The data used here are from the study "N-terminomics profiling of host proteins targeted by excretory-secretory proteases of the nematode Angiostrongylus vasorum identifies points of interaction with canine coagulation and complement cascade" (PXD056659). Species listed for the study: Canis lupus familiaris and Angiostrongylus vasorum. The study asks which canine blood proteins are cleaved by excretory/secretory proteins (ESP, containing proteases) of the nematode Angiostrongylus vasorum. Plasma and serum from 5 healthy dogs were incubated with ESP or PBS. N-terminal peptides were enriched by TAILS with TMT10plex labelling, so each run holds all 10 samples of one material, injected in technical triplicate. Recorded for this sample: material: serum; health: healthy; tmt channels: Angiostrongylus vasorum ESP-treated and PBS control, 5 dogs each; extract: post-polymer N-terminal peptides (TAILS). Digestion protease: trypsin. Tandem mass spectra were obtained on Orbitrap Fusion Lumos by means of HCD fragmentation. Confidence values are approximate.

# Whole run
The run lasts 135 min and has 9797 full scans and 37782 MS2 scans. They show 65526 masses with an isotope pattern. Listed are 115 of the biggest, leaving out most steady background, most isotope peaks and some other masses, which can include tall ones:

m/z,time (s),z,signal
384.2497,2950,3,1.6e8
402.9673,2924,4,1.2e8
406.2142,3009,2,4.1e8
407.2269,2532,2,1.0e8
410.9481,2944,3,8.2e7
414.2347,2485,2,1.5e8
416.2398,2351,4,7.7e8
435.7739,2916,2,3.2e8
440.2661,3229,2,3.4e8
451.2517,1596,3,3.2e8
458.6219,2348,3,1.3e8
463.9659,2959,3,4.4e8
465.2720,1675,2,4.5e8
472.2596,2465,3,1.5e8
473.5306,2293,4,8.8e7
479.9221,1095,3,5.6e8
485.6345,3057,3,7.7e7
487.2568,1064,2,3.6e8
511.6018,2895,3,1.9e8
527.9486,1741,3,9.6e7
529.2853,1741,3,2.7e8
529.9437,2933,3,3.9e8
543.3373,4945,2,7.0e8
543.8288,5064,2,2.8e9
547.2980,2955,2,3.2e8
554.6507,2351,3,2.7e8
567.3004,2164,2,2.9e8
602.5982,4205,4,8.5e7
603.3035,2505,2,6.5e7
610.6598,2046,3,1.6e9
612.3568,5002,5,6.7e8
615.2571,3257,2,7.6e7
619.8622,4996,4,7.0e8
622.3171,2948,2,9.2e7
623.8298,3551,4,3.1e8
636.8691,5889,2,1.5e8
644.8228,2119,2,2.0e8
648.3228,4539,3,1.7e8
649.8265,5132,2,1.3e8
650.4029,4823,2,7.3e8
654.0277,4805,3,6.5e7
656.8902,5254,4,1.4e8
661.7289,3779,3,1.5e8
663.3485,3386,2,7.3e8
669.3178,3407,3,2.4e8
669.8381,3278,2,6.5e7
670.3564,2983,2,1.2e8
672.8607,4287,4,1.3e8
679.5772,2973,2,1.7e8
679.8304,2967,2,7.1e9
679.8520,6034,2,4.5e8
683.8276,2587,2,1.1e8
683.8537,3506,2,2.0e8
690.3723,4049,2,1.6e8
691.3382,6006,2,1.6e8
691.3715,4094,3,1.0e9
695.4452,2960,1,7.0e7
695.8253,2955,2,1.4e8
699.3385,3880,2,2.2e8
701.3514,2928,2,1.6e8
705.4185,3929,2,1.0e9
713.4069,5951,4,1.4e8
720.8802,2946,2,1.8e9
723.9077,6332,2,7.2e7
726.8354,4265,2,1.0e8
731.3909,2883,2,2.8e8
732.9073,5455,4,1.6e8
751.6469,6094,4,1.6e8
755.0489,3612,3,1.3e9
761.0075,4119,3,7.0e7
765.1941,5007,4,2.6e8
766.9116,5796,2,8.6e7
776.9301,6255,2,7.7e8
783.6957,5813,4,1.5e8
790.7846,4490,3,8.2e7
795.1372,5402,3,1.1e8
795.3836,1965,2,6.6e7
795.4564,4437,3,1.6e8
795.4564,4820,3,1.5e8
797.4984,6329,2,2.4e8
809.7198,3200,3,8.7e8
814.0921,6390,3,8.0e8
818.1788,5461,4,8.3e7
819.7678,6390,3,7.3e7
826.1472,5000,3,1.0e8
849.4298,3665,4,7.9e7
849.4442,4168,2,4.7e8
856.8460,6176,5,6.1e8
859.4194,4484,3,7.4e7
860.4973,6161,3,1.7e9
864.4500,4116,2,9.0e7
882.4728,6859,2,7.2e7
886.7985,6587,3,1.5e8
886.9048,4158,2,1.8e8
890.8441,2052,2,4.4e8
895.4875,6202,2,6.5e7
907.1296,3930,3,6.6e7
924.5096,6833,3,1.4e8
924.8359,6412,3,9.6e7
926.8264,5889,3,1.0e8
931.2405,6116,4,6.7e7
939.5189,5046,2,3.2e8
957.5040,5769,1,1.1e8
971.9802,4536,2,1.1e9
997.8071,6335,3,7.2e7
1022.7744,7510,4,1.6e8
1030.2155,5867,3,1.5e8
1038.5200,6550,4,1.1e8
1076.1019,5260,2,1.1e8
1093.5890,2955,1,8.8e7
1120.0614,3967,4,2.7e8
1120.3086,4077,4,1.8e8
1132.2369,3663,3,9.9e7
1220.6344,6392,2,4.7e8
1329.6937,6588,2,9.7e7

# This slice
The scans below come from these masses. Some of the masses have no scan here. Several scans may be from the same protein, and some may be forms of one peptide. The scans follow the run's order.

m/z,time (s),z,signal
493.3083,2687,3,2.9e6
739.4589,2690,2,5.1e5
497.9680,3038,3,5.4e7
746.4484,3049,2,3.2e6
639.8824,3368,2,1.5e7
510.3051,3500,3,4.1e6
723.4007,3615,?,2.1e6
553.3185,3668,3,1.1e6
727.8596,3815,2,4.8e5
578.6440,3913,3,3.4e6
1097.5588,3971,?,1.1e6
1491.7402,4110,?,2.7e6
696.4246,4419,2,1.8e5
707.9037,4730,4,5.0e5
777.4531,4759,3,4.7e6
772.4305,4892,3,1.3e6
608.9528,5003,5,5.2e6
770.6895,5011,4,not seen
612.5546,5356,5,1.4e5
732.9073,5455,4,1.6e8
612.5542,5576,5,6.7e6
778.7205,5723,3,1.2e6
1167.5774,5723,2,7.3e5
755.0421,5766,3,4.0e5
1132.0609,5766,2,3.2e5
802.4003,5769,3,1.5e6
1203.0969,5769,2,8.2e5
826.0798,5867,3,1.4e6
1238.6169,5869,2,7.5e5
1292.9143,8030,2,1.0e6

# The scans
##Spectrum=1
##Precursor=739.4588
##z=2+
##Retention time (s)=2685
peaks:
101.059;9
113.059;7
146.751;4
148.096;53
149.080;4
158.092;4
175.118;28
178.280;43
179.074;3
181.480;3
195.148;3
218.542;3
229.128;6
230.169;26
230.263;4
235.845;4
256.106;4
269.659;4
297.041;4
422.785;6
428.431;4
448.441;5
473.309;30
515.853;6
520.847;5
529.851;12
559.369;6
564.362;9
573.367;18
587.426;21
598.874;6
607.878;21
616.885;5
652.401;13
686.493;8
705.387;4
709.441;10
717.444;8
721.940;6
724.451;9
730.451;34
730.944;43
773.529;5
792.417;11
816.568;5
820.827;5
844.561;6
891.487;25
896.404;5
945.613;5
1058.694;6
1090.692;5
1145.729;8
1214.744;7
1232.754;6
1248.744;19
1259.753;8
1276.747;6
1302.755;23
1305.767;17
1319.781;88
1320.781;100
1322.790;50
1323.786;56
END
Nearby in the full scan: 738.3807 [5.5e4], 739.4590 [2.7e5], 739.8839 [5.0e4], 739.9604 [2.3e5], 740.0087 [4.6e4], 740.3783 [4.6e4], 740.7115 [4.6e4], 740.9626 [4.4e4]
Top hit: [TMT6plex]-K[TMT6plex]VSATLSSAR [99%]
Identified fragments:
175.118,y1
705.387,y7
792.417,y8
891.487,y9
587.426,b1
686.493,b2
773.529,b3
844.561,b4
945.613,b5
473.309,b5 2+
1058.694,b6
529.851,b6 2+
1145.729,b7
573.367,b7 2+
1232.754,b8
616.885,b8 2+
652.401,b9 2+
158.092,y1-NH3
229.128,y2-NH3
520.847,b6-H2O 2+
564.362,b7-H2O 2+
1214.744,b8-H2O
607.878,b8-H2O 2+
816.568,a4
730.451,precursor-H2O 2+
730.944,precursor-NH3 2+
230.169,intact tag

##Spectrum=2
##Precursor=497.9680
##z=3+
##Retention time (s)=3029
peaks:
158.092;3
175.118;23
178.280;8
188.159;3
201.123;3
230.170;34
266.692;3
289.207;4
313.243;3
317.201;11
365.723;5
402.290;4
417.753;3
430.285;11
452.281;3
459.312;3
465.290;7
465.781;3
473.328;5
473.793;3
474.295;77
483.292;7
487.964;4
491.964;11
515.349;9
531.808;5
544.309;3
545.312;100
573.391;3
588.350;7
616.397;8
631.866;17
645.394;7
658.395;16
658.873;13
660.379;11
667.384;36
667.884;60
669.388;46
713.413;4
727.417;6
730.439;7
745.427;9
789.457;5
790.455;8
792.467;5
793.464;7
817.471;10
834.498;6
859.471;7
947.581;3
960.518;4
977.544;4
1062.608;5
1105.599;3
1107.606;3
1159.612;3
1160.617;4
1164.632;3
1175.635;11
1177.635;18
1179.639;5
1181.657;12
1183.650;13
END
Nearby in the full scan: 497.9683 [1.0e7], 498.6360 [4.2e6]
Top hit: [TMT6plex]-SLDLSNTK[TMT6plex]R [99%]
Identified fragments:
175.118,y1
266.692,y2 2+
834.498,y5
417.753,y5 2+
947.581,y6
474.295,y6 2+
1062.608,y7
531.808,y7 2+
588.350,y8 2+
317.201,b1
430.285,b2
545.312,b3
658.395,b4
745.427,b5
859.471,b6
960.518,b7
158.092,y1-NH3
515.349,y2-NH3
616.397,y3-NH3
730.439,y4-NH3
365.723,y4-NH3 2+
817.471,y5-NH3
465.290,y6-H2O 2+
465.781,y6-NH3 2+
727.417,b5-H2O
289.207,a1
402.290,a2
491.964,precursor-H2O 3+
201.123,LS internal
459.312,TK[TMT6plex] internal
230.170,intact tag

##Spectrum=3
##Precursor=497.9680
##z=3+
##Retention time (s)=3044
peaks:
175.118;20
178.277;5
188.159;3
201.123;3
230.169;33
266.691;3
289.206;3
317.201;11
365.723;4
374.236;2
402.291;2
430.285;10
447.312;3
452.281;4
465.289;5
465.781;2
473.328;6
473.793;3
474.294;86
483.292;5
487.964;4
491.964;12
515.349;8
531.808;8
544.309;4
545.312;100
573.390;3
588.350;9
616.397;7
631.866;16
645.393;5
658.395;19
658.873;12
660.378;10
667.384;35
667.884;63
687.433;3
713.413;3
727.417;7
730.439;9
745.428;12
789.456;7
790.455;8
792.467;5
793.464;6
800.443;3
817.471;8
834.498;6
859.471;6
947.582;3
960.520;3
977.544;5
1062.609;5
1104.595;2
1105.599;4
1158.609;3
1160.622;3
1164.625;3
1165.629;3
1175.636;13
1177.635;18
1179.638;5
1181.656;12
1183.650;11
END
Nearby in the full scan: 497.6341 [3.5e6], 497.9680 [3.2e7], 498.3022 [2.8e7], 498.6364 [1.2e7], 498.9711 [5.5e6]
Same precursor as scan 2 and at about the same time. Recurring here: that scan's y1, y2 2+, y5, y6, y6 2+, y7, y7 2+ and y8 2+.
Top hit: [TMT6plex]-SLDLSNTK[TMT6plex]R [99%]
Identified fragments:
175.118,y1
266.691,y2 2+
374.236,y4 2+
834.498,y5
947.582,y6
474.294,y6 2+
1062.609,y7
531.808,y7 2+
588.350,y8 2+
317.201,b1
430.285,b2
545.312,b3
658.395,b4
745.428,b5
859.471,b6
960.520,b7
515.349,y2-NH3
616.397,y3-NH3
730.439,y4-NH3
365.723,y4-NH3 2+
817.471,y5-NH3
465.289,y6-H2O 2+
465.781,y6-NH3 2+
727.417,b5-H2O
289.206,a1
402.291,a2
491.964,precursor-H2O 3+
201.123,LS internal
230.169,intact tag

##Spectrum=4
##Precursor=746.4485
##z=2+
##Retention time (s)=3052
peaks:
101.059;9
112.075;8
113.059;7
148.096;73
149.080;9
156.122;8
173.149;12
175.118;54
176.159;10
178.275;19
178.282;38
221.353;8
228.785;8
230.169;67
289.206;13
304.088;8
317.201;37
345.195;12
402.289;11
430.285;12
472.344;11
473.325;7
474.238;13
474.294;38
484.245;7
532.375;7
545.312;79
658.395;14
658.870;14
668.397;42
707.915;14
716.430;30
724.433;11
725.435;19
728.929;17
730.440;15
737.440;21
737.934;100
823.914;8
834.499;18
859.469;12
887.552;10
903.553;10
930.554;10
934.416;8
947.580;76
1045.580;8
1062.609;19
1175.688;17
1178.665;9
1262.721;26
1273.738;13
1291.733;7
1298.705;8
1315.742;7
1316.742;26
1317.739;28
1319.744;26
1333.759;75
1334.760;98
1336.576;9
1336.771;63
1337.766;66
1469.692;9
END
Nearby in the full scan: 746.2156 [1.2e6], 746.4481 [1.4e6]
Same neutral mass as scan 2, in a different charge state and at about the same time. The peaks in common include scan 2's b3, b4, b6, y1, y5, y6, y6 2+ and y7.
Top hit: [TMT6plex]-SLDLSNTK[TMT6plex]R [99%]
Identified fragments:
175.118,y1
532.375,y2
834.499,y5
947.580,y6
474.294,y6 2+
1062.609,y7
1175.688,y8
317.201,b1
430.285,b2
545.312,b3
658.395,b4
859.469,b6
730.440,y4-NH3
930.554,y6-NH3
1045.580,y7-NH3
289.206,a1
402.289,a2
737.440,precursor-H2O 2+
737.934,precursor-NH3 2+
230.169,intact tag

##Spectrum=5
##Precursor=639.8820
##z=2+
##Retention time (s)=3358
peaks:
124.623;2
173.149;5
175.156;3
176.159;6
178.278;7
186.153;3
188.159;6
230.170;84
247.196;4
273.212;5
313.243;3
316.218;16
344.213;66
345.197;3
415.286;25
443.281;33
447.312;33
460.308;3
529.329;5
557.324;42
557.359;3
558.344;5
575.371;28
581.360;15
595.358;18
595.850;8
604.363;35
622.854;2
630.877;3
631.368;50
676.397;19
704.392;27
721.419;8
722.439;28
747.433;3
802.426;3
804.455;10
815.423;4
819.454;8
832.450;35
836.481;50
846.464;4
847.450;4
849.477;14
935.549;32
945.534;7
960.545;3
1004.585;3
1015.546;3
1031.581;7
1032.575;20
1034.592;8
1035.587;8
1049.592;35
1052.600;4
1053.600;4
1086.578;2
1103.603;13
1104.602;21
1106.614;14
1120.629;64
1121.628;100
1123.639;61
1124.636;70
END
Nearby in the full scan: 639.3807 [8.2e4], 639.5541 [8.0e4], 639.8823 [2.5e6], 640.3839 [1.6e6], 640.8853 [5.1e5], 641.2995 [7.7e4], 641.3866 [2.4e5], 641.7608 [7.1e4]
Top hit: [TMT6plex]-NVNFQK[TMT6plex]A [99%]
Identified fragments:
447.312,y2
575.371,y3
722.439,y4
836.481,y5
935.549,y6
344.213,b1
443.281,b2
557.324,b3
704.392,b4
832.450,b5
595.358,b6 2+
557.359,y3-H2O
558.344,y3-NH3
819.454,y5-NH3
815.423,b5-NH3
316.218,a1
415.286,a2
529.329,a3
676.397,a4
804.455,a5
630.877,precursor-H2O 2+
631.368,precursor-NH3 2+
747.433,NFQK[TMT6plex] internal
230.170,intact tag

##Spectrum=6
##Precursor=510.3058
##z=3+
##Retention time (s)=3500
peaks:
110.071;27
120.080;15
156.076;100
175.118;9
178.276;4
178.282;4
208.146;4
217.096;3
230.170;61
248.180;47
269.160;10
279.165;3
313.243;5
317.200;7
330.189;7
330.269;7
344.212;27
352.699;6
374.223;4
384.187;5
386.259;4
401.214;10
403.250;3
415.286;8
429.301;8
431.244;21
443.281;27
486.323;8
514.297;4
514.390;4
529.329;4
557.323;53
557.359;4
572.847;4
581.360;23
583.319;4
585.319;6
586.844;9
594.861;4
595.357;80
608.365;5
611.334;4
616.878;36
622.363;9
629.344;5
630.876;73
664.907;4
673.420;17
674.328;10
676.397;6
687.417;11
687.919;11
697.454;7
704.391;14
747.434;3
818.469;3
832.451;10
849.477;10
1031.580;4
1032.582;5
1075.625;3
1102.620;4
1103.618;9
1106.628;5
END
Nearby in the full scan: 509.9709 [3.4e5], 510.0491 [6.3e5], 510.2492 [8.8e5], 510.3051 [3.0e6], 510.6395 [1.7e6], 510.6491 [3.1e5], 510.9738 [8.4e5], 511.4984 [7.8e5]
Relative to scan 5, the neutral mass is about 250.15 Da heavier. The peaks in common include scan 5's b1, b2, b3, b4, b5 and b6 2+. Moved by the same mass: scan 5's y2 to 697.454 (y4 here).
Top hit: [TMT6plex]-NVNFQK[TMT6plex]AIH [99%]
Identified fragments:
156.076,y1
269.160,y2
697.454,y4
344.212,b1
443.281,b2
557.323,b3
704.391,b4
832.451,b5
595.357,b6 2+
630.876,b7 2+
687.417,b8 2+
586.844,b6-NH3 2+
622.363,b7-NH3 2+
415.286,a2
529.329,a3
676.397,a4
429.301,K[TMT6plex]A internal
486.323,QK[TMT6plex] internal
557.359,QK[TMT6plex]A internal
747.434,NFQK[TMT6plex] internal
110.071,imm. H
120.080,imm. F
230.170,intact tag
687.919,b8 2+ iso1

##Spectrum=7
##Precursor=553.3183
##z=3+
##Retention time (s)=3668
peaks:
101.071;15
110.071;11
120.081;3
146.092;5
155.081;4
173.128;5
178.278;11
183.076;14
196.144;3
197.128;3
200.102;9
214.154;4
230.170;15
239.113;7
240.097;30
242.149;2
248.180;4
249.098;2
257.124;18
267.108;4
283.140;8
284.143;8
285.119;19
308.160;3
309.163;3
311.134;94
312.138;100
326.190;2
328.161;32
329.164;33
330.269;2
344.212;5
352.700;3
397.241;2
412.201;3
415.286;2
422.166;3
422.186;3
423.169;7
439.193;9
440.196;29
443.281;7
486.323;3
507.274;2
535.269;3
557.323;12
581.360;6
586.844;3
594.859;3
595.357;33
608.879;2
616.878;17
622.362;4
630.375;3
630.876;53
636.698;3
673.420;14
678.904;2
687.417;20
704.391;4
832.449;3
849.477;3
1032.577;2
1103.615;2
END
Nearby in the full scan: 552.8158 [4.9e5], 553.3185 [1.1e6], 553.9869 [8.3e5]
Relative to scan 6, the neutral mass is about 129.04 Da heavier. Shared peaks include scan 6's b1, b2, b3, b4, b5, b6 2+, b7 2+ and b8 2+. Shifted by that mass: scan 6's y1 to 285.119 (y2 here).
Top hit: [TMT6plex]-NVNFQK[TMT6plex]AIHE [99%]
Identified fragments:
285.119,y2
344.212,b1
443.281,b2
557.323,b3
704.391,b4
832.449,b5
595.357,b6 2+
630.876,b7 2+
687.417,b8 2+
267.108,y2-H2O
586.844,b6-NH3 2+
622.362,b7-NH3 2+
678.904,b8-NH3 2+
415.286,a2
101.071,imm. Q
110.071,imm. H
120.081,imm. F
230.170,intact tag

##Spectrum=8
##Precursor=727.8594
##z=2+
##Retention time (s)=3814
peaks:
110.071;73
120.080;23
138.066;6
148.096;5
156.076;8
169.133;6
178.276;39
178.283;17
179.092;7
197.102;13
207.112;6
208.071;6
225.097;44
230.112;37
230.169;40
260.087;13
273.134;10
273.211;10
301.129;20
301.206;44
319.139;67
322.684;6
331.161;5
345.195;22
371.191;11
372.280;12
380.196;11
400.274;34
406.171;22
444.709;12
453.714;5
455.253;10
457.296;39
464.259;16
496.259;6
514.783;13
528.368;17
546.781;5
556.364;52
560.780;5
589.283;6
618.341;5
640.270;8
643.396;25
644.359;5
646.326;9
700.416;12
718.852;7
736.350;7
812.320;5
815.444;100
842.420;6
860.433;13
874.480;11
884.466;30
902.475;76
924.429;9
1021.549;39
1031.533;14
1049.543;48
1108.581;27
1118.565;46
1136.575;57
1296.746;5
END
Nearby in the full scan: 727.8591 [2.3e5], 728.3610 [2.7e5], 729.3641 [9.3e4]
Top hit: [TMT6plex]-AVGVSGDSFSHY [99%]
Identified fragments:
319.139,y2
406.171,y3
640.270,y5
812.320,y7
301.206,b1
400.274,b2
457.296,b3
556.364,b4
643.396,b5
700.416,b6
815.444,b7
902.475,b8
1049.543,b9
1136.575,b10
301.129,y2-H2O
884.466,b8-H2O
1031.533,b9-H2O
1118.565,b10-H2O
273.211,a1
372.280,a2
528.368,a4
874.480,a8
1021.549,a9
1108.581,a10
718.852,precursor-H2O 2+
197.102,SH-CO internal
225.097,SH internal
260.087,SGD internal
110.071,imm. H
120.080,imm. F
230.169,intact tag

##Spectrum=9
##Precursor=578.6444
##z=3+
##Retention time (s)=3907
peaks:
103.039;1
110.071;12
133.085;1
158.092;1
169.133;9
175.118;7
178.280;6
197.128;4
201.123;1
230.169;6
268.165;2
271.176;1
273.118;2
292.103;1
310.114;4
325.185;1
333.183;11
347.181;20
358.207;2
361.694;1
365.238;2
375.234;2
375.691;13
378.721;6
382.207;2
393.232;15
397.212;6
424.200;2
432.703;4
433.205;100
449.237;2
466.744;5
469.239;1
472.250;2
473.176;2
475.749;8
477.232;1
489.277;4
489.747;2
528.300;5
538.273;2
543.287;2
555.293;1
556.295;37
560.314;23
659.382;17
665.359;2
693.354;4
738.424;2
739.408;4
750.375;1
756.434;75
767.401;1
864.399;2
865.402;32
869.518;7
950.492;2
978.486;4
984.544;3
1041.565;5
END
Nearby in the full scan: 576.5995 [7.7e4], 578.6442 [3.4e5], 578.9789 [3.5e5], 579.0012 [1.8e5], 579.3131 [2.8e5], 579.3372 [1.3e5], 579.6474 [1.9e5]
Top hit: [TMT6plex]-YYHGDIPVANSLR [99%]
Identified fragments:
175.118,y1
375.234,y3
489.277,y4
560.314,y5
659.382,y6
756.434,y7
378.721,y7 2+
869.518,y8
984.544,y9
1041.565,y10
393.232,b1
556.295,b2
693.354,b3
347.181,b3 2+
750.375,b4
375.691,b4 2+
865.402,b5
433.205,b5 2+
978.486,b6
489.747,b6 2+
538.273,b7 2+
158.092,y1-NH3
271.176,y2-NH3
358.207,y3-NH3
472.250,y4-NH3
543.287,y5-NH3
738.424,y7-H2O
739.408,y7-NH3
424.200,b5-H2O 2+
365.238,a1
528.300,a2
665.359,a3
950.492,a6
169.133,PV-CO internal
197.128,PV internal
201.123,SL internal
268.165,PVA internal
273.118,ANS internal
310.114,HGD internal
382.207,PVAN internal
469.239,PVANS internal
473.176,YHGD internal
110.071,imm. H
230.169,intact tag

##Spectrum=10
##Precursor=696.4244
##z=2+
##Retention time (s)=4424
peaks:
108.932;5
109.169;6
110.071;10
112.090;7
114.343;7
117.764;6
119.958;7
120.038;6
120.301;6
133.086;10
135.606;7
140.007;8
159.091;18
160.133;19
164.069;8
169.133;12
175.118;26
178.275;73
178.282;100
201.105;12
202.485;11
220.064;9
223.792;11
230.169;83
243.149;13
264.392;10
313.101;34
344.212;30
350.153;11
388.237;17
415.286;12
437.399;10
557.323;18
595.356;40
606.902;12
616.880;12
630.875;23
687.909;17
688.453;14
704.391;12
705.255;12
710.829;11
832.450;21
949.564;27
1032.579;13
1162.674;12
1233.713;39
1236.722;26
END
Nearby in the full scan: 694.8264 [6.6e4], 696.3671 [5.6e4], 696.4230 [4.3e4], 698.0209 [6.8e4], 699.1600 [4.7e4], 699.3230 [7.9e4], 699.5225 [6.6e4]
Relative to scan 5, this peptide measures about 113.08 Da heavier. Recurring here: that scan's b1, b3, b4, b5 and b6 2+. Moved by the same mass: that scan's y3 to 688.453 (y4 here), y5 to 949.564 (y6 here).
Top hit: [TMT6plex]-NVNFQK[TMT6plex]AI [99%]
Identified fragments:
688.453,y4
949.564,y6
344.212,b1
557.323,b3
704.391,b4
832.450,b5
595.356,b6 2+
630.875,b7 2+
415.286,a2
687.909,precursor-NH3 2+
230.169,intact tag

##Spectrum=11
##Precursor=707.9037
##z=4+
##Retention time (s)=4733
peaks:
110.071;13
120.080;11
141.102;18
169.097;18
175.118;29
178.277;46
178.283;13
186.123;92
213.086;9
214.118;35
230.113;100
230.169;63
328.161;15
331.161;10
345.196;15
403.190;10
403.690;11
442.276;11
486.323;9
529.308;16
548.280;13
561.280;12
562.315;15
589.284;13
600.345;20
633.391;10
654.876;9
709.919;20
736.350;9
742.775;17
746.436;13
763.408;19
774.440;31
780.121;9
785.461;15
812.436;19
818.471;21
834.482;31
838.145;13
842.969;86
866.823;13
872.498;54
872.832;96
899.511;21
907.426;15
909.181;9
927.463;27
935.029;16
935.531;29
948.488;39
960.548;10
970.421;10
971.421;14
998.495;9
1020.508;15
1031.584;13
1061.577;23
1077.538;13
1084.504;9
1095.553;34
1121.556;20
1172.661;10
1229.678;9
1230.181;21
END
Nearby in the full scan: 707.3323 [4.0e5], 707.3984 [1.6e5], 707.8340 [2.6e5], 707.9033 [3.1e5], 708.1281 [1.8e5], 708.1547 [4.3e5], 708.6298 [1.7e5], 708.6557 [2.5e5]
Top hit: NVNFQK[TMT6plex]AIHEK[TMT6plex]LGQYASPVAR [99%]
Identified fragments:
175.118,y1
442.276,y4
529.308,y5
600.345,y6
763.408,y7
948.488,y9
1061.577,y10
709.919,y11 2+
774.440,y12 2+
842.969,y13 2+
562.315,y13 3+
899.511,y14 2+
935.029,y15 2+
742.775,y16 3+
785.461,y17 3+
834.482,y18 3+
872.498,y19 3+
214.118,b2
328.161,b3
960.548,b6
1031.584,b7
186.123,a2
486.323,QK[TMT6plex] internal
633.391,FQK[TMT6plex] internal
110.071,imm. H
120.080,imm. F
230.169,intact tag
872.832,y19 3+ iso1
935.531,y15 2+ iso1

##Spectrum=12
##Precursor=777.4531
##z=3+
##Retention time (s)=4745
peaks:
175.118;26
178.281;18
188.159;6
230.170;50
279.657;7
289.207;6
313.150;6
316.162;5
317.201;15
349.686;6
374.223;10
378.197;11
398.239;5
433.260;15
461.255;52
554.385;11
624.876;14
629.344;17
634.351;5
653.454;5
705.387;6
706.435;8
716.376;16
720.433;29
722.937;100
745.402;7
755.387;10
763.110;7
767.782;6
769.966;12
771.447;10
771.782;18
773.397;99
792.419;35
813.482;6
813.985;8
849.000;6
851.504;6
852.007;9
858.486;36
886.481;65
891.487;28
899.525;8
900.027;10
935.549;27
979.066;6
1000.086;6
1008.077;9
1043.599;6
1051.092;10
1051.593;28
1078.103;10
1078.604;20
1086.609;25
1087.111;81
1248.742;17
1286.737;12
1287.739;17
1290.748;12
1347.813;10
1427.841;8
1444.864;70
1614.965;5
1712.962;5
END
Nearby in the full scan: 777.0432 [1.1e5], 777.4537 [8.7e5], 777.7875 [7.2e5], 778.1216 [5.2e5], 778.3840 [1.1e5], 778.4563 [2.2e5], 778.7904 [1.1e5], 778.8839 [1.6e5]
Compared with scan 1, this peptide measures about 852.43 Da heavier. Shared peaks include scan 1's y1, y7, y8 and y9. Shifted by that mass, divided by the ion's charge: that scan's b5 2+ to 899.525 (b15 2+ here).
Top hit: [TMT6plex]-SGSPASGIPVK[TMT6plex]VSATLSSAR [99%]
Identified fragments:
175.118,y1
634.351,y6
705.387,y7
792.419,y8
891.487,y9
1248.742,y10
624.876,y10 2+
1347.813,y11
1444.864,y12
722.937,y12 2+
1614.965,y14
851.504,y15 2+
935.549,y17 2+
979.066,y18 2+
317.201,b1
374.223,b2
461.255,b3
629.344,b5
716.376,b6
773.397,b7
886.481,b8
720.433,b11 2+
769.966,b12 2+
813.482,b13 2+
849.000,b14 2+
899.525,b15 2+
316.162,y3-NH3
1427.841,y12-NH3
755.387,b7-H2O
289.207,a1
433.260,a3
745.402,a7
858.486,a8
771.447,precursor-H2O 3+
771.782,precursor-NH3 3+
313.150,GSPA internal
554.385,PVK[TMT6plex] internal
653.454,PVK[TMT6plex]V internal
230.170,intact tag
813.985,b13 2+ iso1
852.007,y15 2+ iso1
900.027,b15 2+ iso1

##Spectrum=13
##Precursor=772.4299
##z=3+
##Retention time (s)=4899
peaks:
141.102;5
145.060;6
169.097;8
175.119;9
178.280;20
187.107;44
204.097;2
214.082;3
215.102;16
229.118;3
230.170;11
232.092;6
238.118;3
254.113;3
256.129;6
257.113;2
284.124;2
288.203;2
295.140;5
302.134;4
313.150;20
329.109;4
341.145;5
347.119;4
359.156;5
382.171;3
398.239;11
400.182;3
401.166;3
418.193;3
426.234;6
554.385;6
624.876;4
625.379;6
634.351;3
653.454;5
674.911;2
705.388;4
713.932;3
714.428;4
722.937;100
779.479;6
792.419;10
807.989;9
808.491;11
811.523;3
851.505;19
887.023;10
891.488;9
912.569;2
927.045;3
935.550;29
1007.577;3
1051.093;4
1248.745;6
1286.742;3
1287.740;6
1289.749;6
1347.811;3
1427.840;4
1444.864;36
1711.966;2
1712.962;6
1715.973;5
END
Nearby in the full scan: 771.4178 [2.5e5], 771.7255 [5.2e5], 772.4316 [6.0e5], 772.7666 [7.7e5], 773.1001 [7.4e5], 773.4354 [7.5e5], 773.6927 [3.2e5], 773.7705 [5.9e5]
Relative to scan 12, the neutral mass is about 15.07 Da lighter. Recurring here: that scan's y9, y10, y10 2+, y11, y12, y12 2+, y15 2+ and y17 2+. Moved by the same mass: that scan's b1 to 302.134 (b3 here), b2 to 359.156 (b4 here).
Top hit: DVSGSPASGIPVK[TMT6plex]VSATLSSAR [99%]
Identified fragments:
175.119,y1
634.351,y6
705.388,y7
792.419,y8
891.488,y9
1248.745,y10
624.876,y10 2+
1347.811,y11
1444.864,y12
722.937,y12 2+
779.479,y13 2+
807.989,y14 2+
851.505,y15 2+
887.023,y16 2+
935.550,y17 2+
1007.577,y19 2+
1051.093,y20 2+
215.102,b2
302.134,b3
359.156,b4
1427.840,y12-NH3
713.932,y12-H2O 2+
714.428,y12-NH3 2+
927.045,y17-NH3 2+
284.124,b3-H2O
341.145,b4-H2O
187.107,a2
141.102,PA-CO internal
145.060,SG internal
169.097,PA internal
214.082,SGS-H2O internal
232.092,SGS internal
238.118,SPA-H2O internal
256.129,SPA internal
313.150,GSPA internal
426.234,PASGI internal
554.385,PVK[TMT6plex] internal
653.454,PVK[TMT6plex]V internal
811.523,PVK[TMT6plex]VSA internal
230.170,intact tag
625.379,y10 2+ iso1
808.491,y14 2+ iso1

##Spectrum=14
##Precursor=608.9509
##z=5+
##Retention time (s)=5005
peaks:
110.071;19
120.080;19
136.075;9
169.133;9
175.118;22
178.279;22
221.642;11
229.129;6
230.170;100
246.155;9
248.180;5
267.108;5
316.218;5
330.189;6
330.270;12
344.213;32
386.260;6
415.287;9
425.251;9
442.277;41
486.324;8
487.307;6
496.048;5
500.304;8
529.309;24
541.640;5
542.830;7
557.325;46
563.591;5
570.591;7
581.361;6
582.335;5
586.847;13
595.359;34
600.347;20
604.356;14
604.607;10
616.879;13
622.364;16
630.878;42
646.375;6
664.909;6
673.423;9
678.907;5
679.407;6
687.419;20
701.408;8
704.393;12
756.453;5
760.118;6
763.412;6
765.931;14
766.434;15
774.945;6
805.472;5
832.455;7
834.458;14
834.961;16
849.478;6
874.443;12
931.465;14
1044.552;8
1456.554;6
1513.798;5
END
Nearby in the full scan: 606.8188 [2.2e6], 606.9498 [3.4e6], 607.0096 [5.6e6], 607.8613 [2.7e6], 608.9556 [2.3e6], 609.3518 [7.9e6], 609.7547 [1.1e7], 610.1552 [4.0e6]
Compared with scan 11, this peptide measures about 212.13 Da heavier. The peaks in common include scan 11's y1, y4, y5, y6 and y7.
Top hit: [TMT6plex]-NVNFQK[TMT6plex]AIHEK[TMT6plex]LGQ[Ammonia-loss]YASPVAR [75%]
Identified fragments:
175.118,y1
246.155,y2
442.277,y4
221.642,y4 2+
529.309,y5
600.347,y6
763.412,y7
874.443,y8
931.465,y9
1044.552,y10
701.408,y11 2+
765.931,y12 2+
834.458,y13 2+
344.213,b1
557.325,b3
704.393,b4
832.455,b5
595.359,b6 2+
630.878,b7 2+
687.419,b8 2+
760.118,b14 3+
229.129,y2-NH3
425.251,y4-NH3
582.335,y6-H2O
586.847,b6-NH3 2+
622.364,b7-NH3 2+
678.907,b8-NH3 2+
316.218,a1
415.287,a2
267.108,HE internal
486.324,QK[TMT6plex] internal
487.307,EK[TMT6plex] internal
110.071,imm. H
120.080,imm. F
136.075,imm. Y
230.170,intact tag
679.407,b8-NH3 2+ iso1
766.434,y12 2+ iso1
834.961,y13 2+ iso1

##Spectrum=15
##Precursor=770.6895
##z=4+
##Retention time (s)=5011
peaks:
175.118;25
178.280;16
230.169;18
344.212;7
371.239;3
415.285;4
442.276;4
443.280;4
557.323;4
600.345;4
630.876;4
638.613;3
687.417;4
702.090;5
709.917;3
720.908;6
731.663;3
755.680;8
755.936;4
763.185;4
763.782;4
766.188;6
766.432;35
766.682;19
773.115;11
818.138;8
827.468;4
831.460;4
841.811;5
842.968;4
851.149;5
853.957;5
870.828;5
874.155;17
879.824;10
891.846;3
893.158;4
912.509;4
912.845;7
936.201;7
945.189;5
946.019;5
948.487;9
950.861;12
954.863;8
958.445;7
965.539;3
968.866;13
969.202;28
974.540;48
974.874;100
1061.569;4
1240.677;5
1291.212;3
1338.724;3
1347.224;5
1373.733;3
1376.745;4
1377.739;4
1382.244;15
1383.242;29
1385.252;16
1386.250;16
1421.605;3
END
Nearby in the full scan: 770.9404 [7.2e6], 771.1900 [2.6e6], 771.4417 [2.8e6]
Compared with scan 11, this peptide measures about 251.14 Da heavier. The peaks in common include that scan's y1, y4, y6, y9, y10 and y11 2+.
Top hit: [TMT6plex]-NVNFQK[TMT6plex]AIHEK[TMT6plex]LGQYASPVAR and a sodium ion in place of a proton (+21.982 Da), position not fixed by the fragments [90%]
Identified fragments:
175.118,y1
442.276,y4
600.345,y6
948.487,y9
1061.569,y10
709.917,y11 2+
853.957,y13 2+
946.019,y15 2+
841.811,y18 3+
879.824,y19 3+
912.845,y20 3+
344.212,b1
443.280,b2
557.323,b3
630.876,b7 2+
687.417,b8 2+
831.460,b10 2+
773.115,b14 3+
827.468,b15 3+
851.149,b16 3+
912.509,b18 3+
969.202,b20 3+
415.285,a2
766.188,precursor-H2O 4+
766.432,precursor-NH3 4+
230.169,intact tag
766.682,precursor-NH3 4+ iso1

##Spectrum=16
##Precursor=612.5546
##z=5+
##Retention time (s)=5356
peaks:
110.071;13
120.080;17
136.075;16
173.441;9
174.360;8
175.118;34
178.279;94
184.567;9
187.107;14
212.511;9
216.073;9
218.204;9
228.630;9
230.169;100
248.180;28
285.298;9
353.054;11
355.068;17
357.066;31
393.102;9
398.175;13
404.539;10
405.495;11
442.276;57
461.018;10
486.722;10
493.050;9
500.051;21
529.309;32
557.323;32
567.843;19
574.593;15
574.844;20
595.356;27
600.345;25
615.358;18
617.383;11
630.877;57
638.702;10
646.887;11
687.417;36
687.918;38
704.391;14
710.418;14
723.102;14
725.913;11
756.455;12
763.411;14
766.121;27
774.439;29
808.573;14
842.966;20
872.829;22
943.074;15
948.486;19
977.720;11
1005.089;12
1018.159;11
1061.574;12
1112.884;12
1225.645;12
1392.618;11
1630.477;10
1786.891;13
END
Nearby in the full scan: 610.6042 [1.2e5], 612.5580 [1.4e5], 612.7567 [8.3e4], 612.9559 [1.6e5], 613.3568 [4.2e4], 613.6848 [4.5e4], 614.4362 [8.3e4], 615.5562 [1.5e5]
Top hit: [TMT6plex]-NVNFQK[TMT6plex]AIHEK[TMT6plex]LGQYASPVAR selected as M+1 [85%]
Identified fragments:
175.118,y1
442.276,y4
529.309,y5
600.345,y6
763.411,y7
948.486,y9
1061.574,y10
774.439,y12 2+
842.966,y13 2+
557.323,b3
704.391,b4
595.356,b6 2+
630.877,b7 2+
687.417,b8 2+
723.102,b13 3+
872.829,b17 3+
110.071,imm. H
120.080,imm. F
136.075,imm. Y
230.169,intact tag
687.918,b8 2+ iso1

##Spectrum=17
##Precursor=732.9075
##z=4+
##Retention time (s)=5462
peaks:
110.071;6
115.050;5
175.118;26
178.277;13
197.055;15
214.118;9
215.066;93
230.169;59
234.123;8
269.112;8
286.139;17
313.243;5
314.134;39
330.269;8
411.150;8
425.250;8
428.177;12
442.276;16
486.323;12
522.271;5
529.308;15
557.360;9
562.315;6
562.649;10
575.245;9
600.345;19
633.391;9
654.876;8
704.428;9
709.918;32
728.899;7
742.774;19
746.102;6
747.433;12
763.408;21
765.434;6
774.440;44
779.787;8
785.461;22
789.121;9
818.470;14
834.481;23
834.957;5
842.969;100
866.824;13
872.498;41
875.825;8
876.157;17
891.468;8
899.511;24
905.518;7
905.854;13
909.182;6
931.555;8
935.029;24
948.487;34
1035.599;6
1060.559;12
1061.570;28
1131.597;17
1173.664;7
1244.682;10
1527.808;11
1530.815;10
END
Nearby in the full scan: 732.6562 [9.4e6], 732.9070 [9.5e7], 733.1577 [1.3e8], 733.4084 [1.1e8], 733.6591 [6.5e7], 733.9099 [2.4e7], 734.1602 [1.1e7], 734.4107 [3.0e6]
Compared with scan 11, this peptide measures about 100.02 Da heavier. Recurring here: that scan's y9, y10, y11 2+, y12 2+, y13 2+, y13 3+, y14 2+ and y15 2+. Moved by the same mass: that scan's b6 to 1060.559, b7 to 1131.597.
Top hit: [TMT6plex]-NVNFQK[Succinyl]AIHEK[TMT6plex]LGQYASPVAR [85%]
Identified fragments:
175.118,y1
442.276,y4
529.308,y5
600.345,y6
763.408,y7
891.468,y8
948.487,y9
1061.570,y10
709.918,y11 2+
774.440,y12 2+
842.969,y13 2+
562.315,y13 3+
899.511,y14 2+
935.029,y15 2+
1060.559,b6
1131.597,b7
1244.682,b8
425.250,y4-NH3
765.434,y12-H2O 2+
522.271,b6-NH3 2+
214.118,VN internal
110.071,imm. H
230.169,intact tag
562.649,y13 3+ iso1

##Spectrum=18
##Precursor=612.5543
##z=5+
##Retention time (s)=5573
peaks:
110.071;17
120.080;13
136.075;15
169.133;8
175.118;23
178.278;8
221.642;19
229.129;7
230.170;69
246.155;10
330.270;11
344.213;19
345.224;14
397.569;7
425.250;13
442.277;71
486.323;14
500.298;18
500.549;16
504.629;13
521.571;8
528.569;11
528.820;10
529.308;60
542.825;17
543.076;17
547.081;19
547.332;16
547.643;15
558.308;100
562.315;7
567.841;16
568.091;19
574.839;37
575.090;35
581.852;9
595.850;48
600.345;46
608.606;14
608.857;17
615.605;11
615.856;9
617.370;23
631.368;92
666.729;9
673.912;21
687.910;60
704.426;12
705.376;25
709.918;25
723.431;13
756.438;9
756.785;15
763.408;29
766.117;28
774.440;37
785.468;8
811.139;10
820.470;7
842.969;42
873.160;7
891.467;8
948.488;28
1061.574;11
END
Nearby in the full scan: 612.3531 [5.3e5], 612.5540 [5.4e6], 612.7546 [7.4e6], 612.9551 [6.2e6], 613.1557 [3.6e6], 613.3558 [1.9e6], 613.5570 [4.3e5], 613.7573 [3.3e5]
Relative to scan 11, the neutral mass is about 230.15 Da heavier. The peaks in common include that scan's y7, y9, y10, y11 2+, y12 2+, y13 2+, y13 3+ and y17 3+. Moved by the same mass: scan 11's b3 to 558.308.
Top hit: [TMT6plex]-NVN[Deamidated]FQK[TMT6plex]AIHEK[TMT6plex]LGQYASPVAR [95%]
Identified fragments:
175.118,y1
246.155,y2
345.224,y3
442.277,y4
221.642,y4 2+
529.308,y5
600.345,y6
763.408,y7
891.467,y8
948.488,y9
1061.574,y10
709.918,y11 2+
774.440,y12 2+
842.969,y13 2+
562.315,y13 3+
785.468,y17 3+
344.213,b1
558.308,b3
705.376,b4
595.850,b6 2+
631.368,b7 2+
687.910,b8 2+
756.438,b9 2+
504.629,b9 3+
547.643,b10 3+
666.729,b11 3+
704.426,b12 3+
723.431,b13 3+
766.117,b14 3+
820.470,b15 3+
873.160,b17 3+
229.129,y2-NH3
425.250,y4-NH3
486.323,QK[TMT6plex] internal
110.071,imm. H
120.080,imm. F
136.075,imm. Y
230.170,intact tag

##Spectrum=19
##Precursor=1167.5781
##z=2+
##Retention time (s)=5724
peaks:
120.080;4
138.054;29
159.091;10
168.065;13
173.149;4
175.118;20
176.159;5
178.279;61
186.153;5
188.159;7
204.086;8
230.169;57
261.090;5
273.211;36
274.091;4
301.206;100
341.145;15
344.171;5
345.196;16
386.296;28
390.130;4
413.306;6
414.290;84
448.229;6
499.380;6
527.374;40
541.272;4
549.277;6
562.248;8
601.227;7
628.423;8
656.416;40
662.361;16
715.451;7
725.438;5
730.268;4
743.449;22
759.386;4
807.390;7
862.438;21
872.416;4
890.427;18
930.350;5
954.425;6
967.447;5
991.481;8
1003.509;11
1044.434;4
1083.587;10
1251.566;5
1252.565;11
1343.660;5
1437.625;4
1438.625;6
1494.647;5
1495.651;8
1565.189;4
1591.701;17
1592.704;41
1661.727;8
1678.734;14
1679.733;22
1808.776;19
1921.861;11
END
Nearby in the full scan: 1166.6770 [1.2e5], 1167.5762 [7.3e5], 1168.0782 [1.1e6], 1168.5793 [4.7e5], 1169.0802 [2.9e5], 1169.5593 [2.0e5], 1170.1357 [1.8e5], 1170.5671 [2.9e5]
Top hit: [TMT6plex]-AIIESPGGEMEEAELTSWR [99%]
Identified fragments:
175.118,y1
448.229,y3
549.277,y4
662.361,y5
862.438,y7
991.481,y8
1251.566,y10
1437.625,y12
1494.647,y13
1591.701,y14
1678.734,y15
301.206,b1
414.290,b2
527.374,b3
656.416,b4
743.449,b5
1083.587,b9
1343.660,b11
344.171,y2-NH3
725.438,b5-H2O
273.211,a1
386.296,a2
499.380,a3
628.423,a4
715.451,a5
261.090,EM internal
341.145,PGGE internal
390.130,EME internal
601.227,PGGEME internal
159.091,imm. W
230.169,intact tag
1438.625,y12 iso1
1495.651,y13 iso1
1679.733,y15 iso1

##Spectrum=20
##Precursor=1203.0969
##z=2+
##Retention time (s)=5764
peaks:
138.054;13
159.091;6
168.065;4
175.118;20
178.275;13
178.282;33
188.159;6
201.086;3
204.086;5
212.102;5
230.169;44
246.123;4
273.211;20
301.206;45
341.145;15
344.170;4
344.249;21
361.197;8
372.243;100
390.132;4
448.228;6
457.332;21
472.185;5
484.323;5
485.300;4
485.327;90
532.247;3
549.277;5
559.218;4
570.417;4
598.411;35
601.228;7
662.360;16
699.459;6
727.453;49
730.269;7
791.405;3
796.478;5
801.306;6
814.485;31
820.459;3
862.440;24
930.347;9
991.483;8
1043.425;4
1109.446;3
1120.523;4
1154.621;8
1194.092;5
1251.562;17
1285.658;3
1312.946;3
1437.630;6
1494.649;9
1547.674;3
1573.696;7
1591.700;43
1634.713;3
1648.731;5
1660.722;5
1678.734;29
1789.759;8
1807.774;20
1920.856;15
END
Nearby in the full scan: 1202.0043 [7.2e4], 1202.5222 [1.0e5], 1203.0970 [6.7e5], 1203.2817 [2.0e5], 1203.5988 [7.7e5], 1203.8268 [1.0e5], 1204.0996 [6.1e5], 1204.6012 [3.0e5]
Against scan 19, this peptide measures about 71.04 Da heavier. The peaks in common include that scan's y5, y7, y8, y10, y12, y13, y14 and y15. Moved by the same mass: scan 19's b2 to 485.327 (b3 here), b3 to 598.411 (b4 here), b4 to 727.453 (b5 here), b5 to 814.485 (b6 here), b9 to 1154.621 (b10 here).
Top hit: [TMT6plex]-AAIIESPGGEMEEAELTSWR [99%]
Identified fragments:
175.118,y1
361.197,y2
448.228,y3
549.277,y4
662.360,y5
791.405,y6
862.440,y7
991.483,y8
1120.523,y9
1251.562,y10
1437.630,y12
1494.649,y13
1591.700,y14
1678.734,y15
1807.774,y16
1920.856,y17
301.206,b1
372.243,b2
485.327,b3
598.411,b4
727.453,b5
814.485,b6
1154.621,b10
1285.658,b11
344.170,y2-NH3
532.247,y4-NH3
1573.696,y14-H2O
1660.722,y15-H2O
1789.759,y16-H2O
796.478,b6-H2O
273.211,a1
344.249,a2
457.332,a3
570.417,a4
699.459,a5
1194.092,precursor-H2O 2+
201.086,EA internal
212.102,PGG internal
341.145,PGGE internal
390.132,EME internal
472.185,PGGEM internal
601.228,PGGEME internal
159.091,imm. W
230.169,intact tag

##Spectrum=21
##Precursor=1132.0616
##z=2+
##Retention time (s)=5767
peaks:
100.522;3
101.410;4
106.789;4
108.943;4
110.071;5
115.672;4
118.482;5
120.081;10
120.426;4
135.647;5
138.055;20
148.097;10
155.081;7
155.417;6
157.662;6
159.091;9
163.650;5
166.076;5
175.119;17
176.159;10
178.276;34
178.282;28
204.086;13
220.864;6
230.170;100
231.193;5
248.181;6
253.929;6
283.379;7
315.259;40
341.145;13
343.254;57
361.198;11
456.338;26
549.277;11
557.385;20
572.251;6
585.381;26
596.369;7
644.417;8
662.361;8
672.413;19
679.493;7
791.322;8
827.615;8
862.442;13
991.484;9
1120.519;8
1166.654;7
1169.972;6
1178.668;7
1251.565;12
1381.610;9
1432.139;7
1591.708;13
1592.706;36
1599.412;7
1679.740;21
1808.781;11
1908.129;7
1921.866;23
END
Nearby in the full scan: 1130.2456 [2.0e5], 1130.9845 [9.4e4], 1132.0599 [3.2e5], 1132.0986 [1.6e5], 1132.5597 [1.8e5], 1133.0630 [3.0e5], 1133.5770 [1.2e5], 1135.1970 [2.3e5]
Compared with scan 19, the neutral mass is about 71.03 Da lighter. Recurring here: that scan's y1, y4, y5, y7, y8, y10 and y14. Moved by the same mass: that scan's b2 to 343.254 (b1 here), b3 to 456.338 (b2 here), b4 to 585.381 (b3 here), b5 to 672.413 (b4 here).
Top hit: [TMT6plex]-IIESPGGEMEEAELTSWR [99%]
Identified fragments:
175.119,y1
361.198,y2
549.277,y4
662.361,y5
862.442,y7
991.484,y8
1120.519,y9
1251.565,y10
1591.708,y14
343.254,b1
456.338,b2
585.381,b3
672.413,b4
315.259,a1
557.385,a3
644.417,a4
341.145,PGGE internal
159.091,imm. W
230.170,intact tag

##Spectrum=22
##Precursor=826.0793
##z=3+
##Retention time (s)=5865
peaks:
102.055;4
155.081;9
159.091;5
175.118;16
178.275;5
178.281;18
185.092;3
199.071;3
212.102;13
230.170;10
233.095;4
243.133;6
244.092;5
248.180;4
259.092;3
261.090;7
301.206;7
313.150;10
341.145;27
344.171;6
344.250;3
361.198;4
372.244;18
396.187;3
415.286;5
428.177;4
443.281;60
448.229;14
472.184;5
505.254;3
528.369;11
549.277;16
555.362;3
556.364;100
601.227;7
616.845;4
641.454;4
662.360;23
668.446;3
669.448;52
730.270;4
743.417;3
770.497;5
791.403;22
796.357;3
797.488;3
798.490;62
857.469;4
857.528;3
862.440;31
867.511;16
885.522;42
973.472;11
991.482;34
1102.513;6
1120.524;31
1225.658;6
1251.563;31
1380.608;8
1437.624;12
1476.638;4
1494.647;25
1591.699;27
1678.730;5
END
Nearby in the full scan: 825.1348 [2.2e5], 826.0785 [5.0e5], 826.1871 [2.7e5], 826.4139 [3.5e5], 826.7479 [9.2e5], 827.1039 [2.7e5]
Relative to scan 20, this peptide measures about 71.04 Da heavier. Shared peaks include scan 20's y7, y8, y9, y10, y12, y13, y14 and y15. Moved by the same mass: that scan's b3 to 556.364 (b4 here), b4 to 669.448 (b5 here), b5 to 798.490 (b6 here), b6 to 885.522 (b7 here), b10 to 1225.658 (b11 here).
Top hit: [TMT6plex]-AAAIIESPGGEMEEAELTSWR [99%]
Identified fragments:
175.118,y1
361.198,y2
448.229,y3
549.277,y4
662.360,y5
791.403,y6
862.440,y7
991.482,y8
1120.524,y9
1251.563,y10
1380.608,y11
1437.624,y12
1494.647,y13
1591.699,y14
796.357,y14 2+
1678.730,y15
301.206,b1
372.244,b2
443.281,b3
556.364,b4
669.448,b5
798.490,b6
885.522,b7
1225.658,b11
344.171,y2-NH3
973.472,y8-H2O
1102.513,y9-H2O
1476.638,y13-H2O
867.511,b7-H2O
344.250,a2
415.286,a3
528.369,a4
641.454,a5
770.497,a6
857.528,a7
155.081,PG internal
185.092,SP internal
212.102,PGG internal
233.095,EM-CO internal
243.133,IE internal
244.092,GGE internal
259.092,EE internal
261.090,EM internal
341.145,PGGE internal
472.184,PGGEM internal
601.227,PGGEME internal
102.055,imm. E
159.091,imm. W
230.170,intact tag

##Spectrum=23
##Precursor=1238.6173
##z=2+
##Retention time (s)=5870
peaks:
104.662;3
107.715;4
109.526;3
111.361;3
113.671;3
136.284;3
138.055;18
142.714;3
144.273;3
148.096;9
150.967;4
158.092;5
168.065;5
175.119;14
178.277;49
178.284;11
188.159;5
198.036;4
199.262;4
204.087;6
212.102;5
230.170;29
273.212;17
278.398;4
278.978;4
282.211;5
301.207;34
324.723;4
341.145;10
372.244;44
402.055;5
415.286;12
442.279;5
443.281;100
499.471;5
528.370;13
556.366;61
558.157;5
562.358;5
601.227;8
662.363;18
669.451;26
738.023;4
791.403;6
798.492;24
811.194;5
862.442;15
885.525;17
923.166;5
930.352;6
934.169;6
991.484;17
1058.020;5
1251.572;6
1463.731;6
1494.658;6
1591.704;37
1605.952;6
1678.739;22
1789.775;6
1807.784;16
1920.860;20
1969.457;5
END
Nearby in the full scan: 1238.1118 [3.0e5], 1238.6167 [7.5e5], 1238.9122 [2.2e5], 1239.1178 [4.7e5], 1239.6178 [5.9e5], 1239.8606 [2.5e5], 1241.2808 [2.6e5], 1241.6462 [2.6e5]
Same neutral mass as scan 22, in a different charge state and at about the same time. Shared peaks include that scan's y5, y6, y7, y8, y10, y13, y14 and y15.
Top hit: [TMT6plex]-AAAIIESPGGEMEEAELTSWR [99%]
Identified fragments:
175.119,y1
662.363,y5
791.403,y6
862.442,y7
991.484,y8
1251.572,y10
1494.658,y13
1591.704,y14
1678.739,y15
1807.784,y16
1920.860,y17
301.207,b1
372.244,b2
443.281,b3
556.366,b4
669.451,b5
798.492,b6
885.525,b7
158.092,y1-NH3
1789.775,y16-H2O
273.212,a1
415.286,a3
528.370,a4
212.102,PGG internal
341.145,PGGE internal
601.227,PGGEME internal
230.170,intact tag

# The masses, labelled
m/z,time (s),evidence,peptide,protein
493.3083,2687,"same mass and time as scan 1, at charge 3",[TMT6plex]-K[TMT6plex]VSATLSSAR,C4a anaphylatoxin (A0A8P0PB17)
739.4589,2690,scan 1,[TMT6plex]-K[TMT6plex]VSATLSSAR,C4a anaphylatoxin (A0A8P0PB17)
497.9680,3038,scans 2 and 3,[TMT6plex]-SLDLSNTK[TMT6plex]R,C4a anaphylatoxin (A0A8P0PB17)
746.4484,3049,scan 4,[TMT6plex]-SLDLSNTK[TMT6plex]R,C4a anaphylatoxin (A0A8P0PB17)
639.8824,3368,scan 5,[TMT6plex]-NVNFQK[TMT6plex]A,C4a anaphylatoxin (A0A8P0PB17)
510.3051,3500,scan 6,[TMT6plex]-NVNFQK[TMT6plex]AIH,C4a anaphylatoxin (A0A8P0PB17)
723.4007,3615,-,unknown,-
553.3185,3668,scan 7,[TMT6plex]-NVNFQK[TMT6plex]AIHE,C4a anaphylatoxin (A0A8P0PB17)
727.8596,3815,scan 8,[TMT6plex]-AVGVSGDSFSHY,C4a anaphylatoxin (A0A8P0PB17)
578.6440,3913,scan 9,[TMT6plex]-YYHGDIPVANSLR,C4a anaphylatoxin (A0A8P0PB17)
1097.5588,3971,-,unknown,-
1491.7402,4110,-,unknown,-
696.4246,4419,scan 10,[TMT6plex]-NVNFQK[TMT6plex]AI,C4a anaphylatoxin (A0A8P0PB17)
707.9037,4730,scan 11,NVNFQK[TMT6plex]AIHEK[TMT6plex]LGQYASPVAR,C4a anaphylatoxin (A0A8P0PB17)
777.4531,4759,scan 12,[TMT6plex]-SGSPASGIPVK[TMT6plex]VSATLSSAR,C4a anaphylatoxin (A0A8P0PB17)
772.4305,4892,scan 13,DVSGSPASGIPVK[TMT6plex]VSATLSSAR,C4a anaphylatoxin (A0A8P0PB17)
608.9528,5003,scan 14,[TMT6plex]-NVNFQK[TMT6plex]AIHEK[TMT6plex]LGQ[Ammonia-loss]YASPVAR (uncertain),"C4a anaphylatoxin (A0A8P0PB17), if the peptide is right"
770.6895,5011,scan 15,[TMT6plex]-NVNFQK[TMT6plex]AIHEK[TMT6plex]LGQYASPVAR + a sodium ion in place of a proton (+21.982 Da) (site open),C4a anaphylatoxin (A0A8P0PB17)
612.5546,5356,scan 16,[TMT6plex]-NVNFQK[TMT6plex]AIHEK[TMT6plex]LGQYASPVAR selected as M+1,C4a anaphylatoxin (A0A8P0PB17)
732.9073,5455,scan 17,[TMT6plex]-NVNFQK[Succinyl]AIHEK[TMT6plex]LGQYASPVAR,C4a anaphylatoxin (A0A8P0PB17)
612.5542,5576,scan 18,[TMT6plex]-NVN[Deamidated]FQK[TMT6plex]AIHEK[TMT6plex]LGQYASPVAR,C4a anaphylatoxin (A0A8P0PB17)
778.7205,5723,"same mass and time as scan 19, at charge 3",[TMT6plex]-AIIESPGGEMEEAELTSWR,C4a anaphylatoxin (A0A8P0PB17)
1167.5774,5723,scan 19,[TMT6plex]-AIIESPGGEMEEAELTSWR,C4a anaphylatoxin (A0A8P0PB17)
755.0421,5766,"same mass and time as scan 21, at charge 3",[TMT6plex]-IIESPGGEMEEAELTSWR,C4a anaphylatoxin (A0A8P0PB17)
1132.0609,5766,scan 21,[TMT6plex]-IIESPGGEMEEAELTSWR,C4a anaphylatoxin (A0A8P0PB17)
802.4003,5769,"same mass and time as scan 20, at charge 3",[TMT6plex]-AAIIESPGGEMEEAELTSWR,C4a anaphylatoxin (A0A8P0PB17)
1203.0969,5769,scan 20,[TMT6plex]-AAIIESPGGEMEEAELTSWR,C4a anaphylatoxin (A0A8P0PB17)
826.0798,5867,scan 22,[TMT6plex]-AAAIIESPGGEMEEAELTSWR,C4a anaphylatoxin (A0A8P0PB17)
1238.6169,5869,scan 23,[TMT6plex]-AAAIIESPGGEMEEAELTSWR,C4a anaphylatoxin (A0A8P0PB17)
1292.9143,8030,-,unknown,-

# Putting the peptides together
- Scans 1, 2, 3, 4, 5, 6, 7, 8, 9, 10, 11, 12, 13, 15, 16, 17, 18, 19, 20, 21, 22 and 23: 15 peptides of C4a anaphylatoxin (LOC481722, A0A8P0PB17, Canis lupus). These scans cover residues 493-513, 520-528, 544-565, 647-658, 700-712 and 834-854 of its 1898 residues. Scan 14 may belong here too.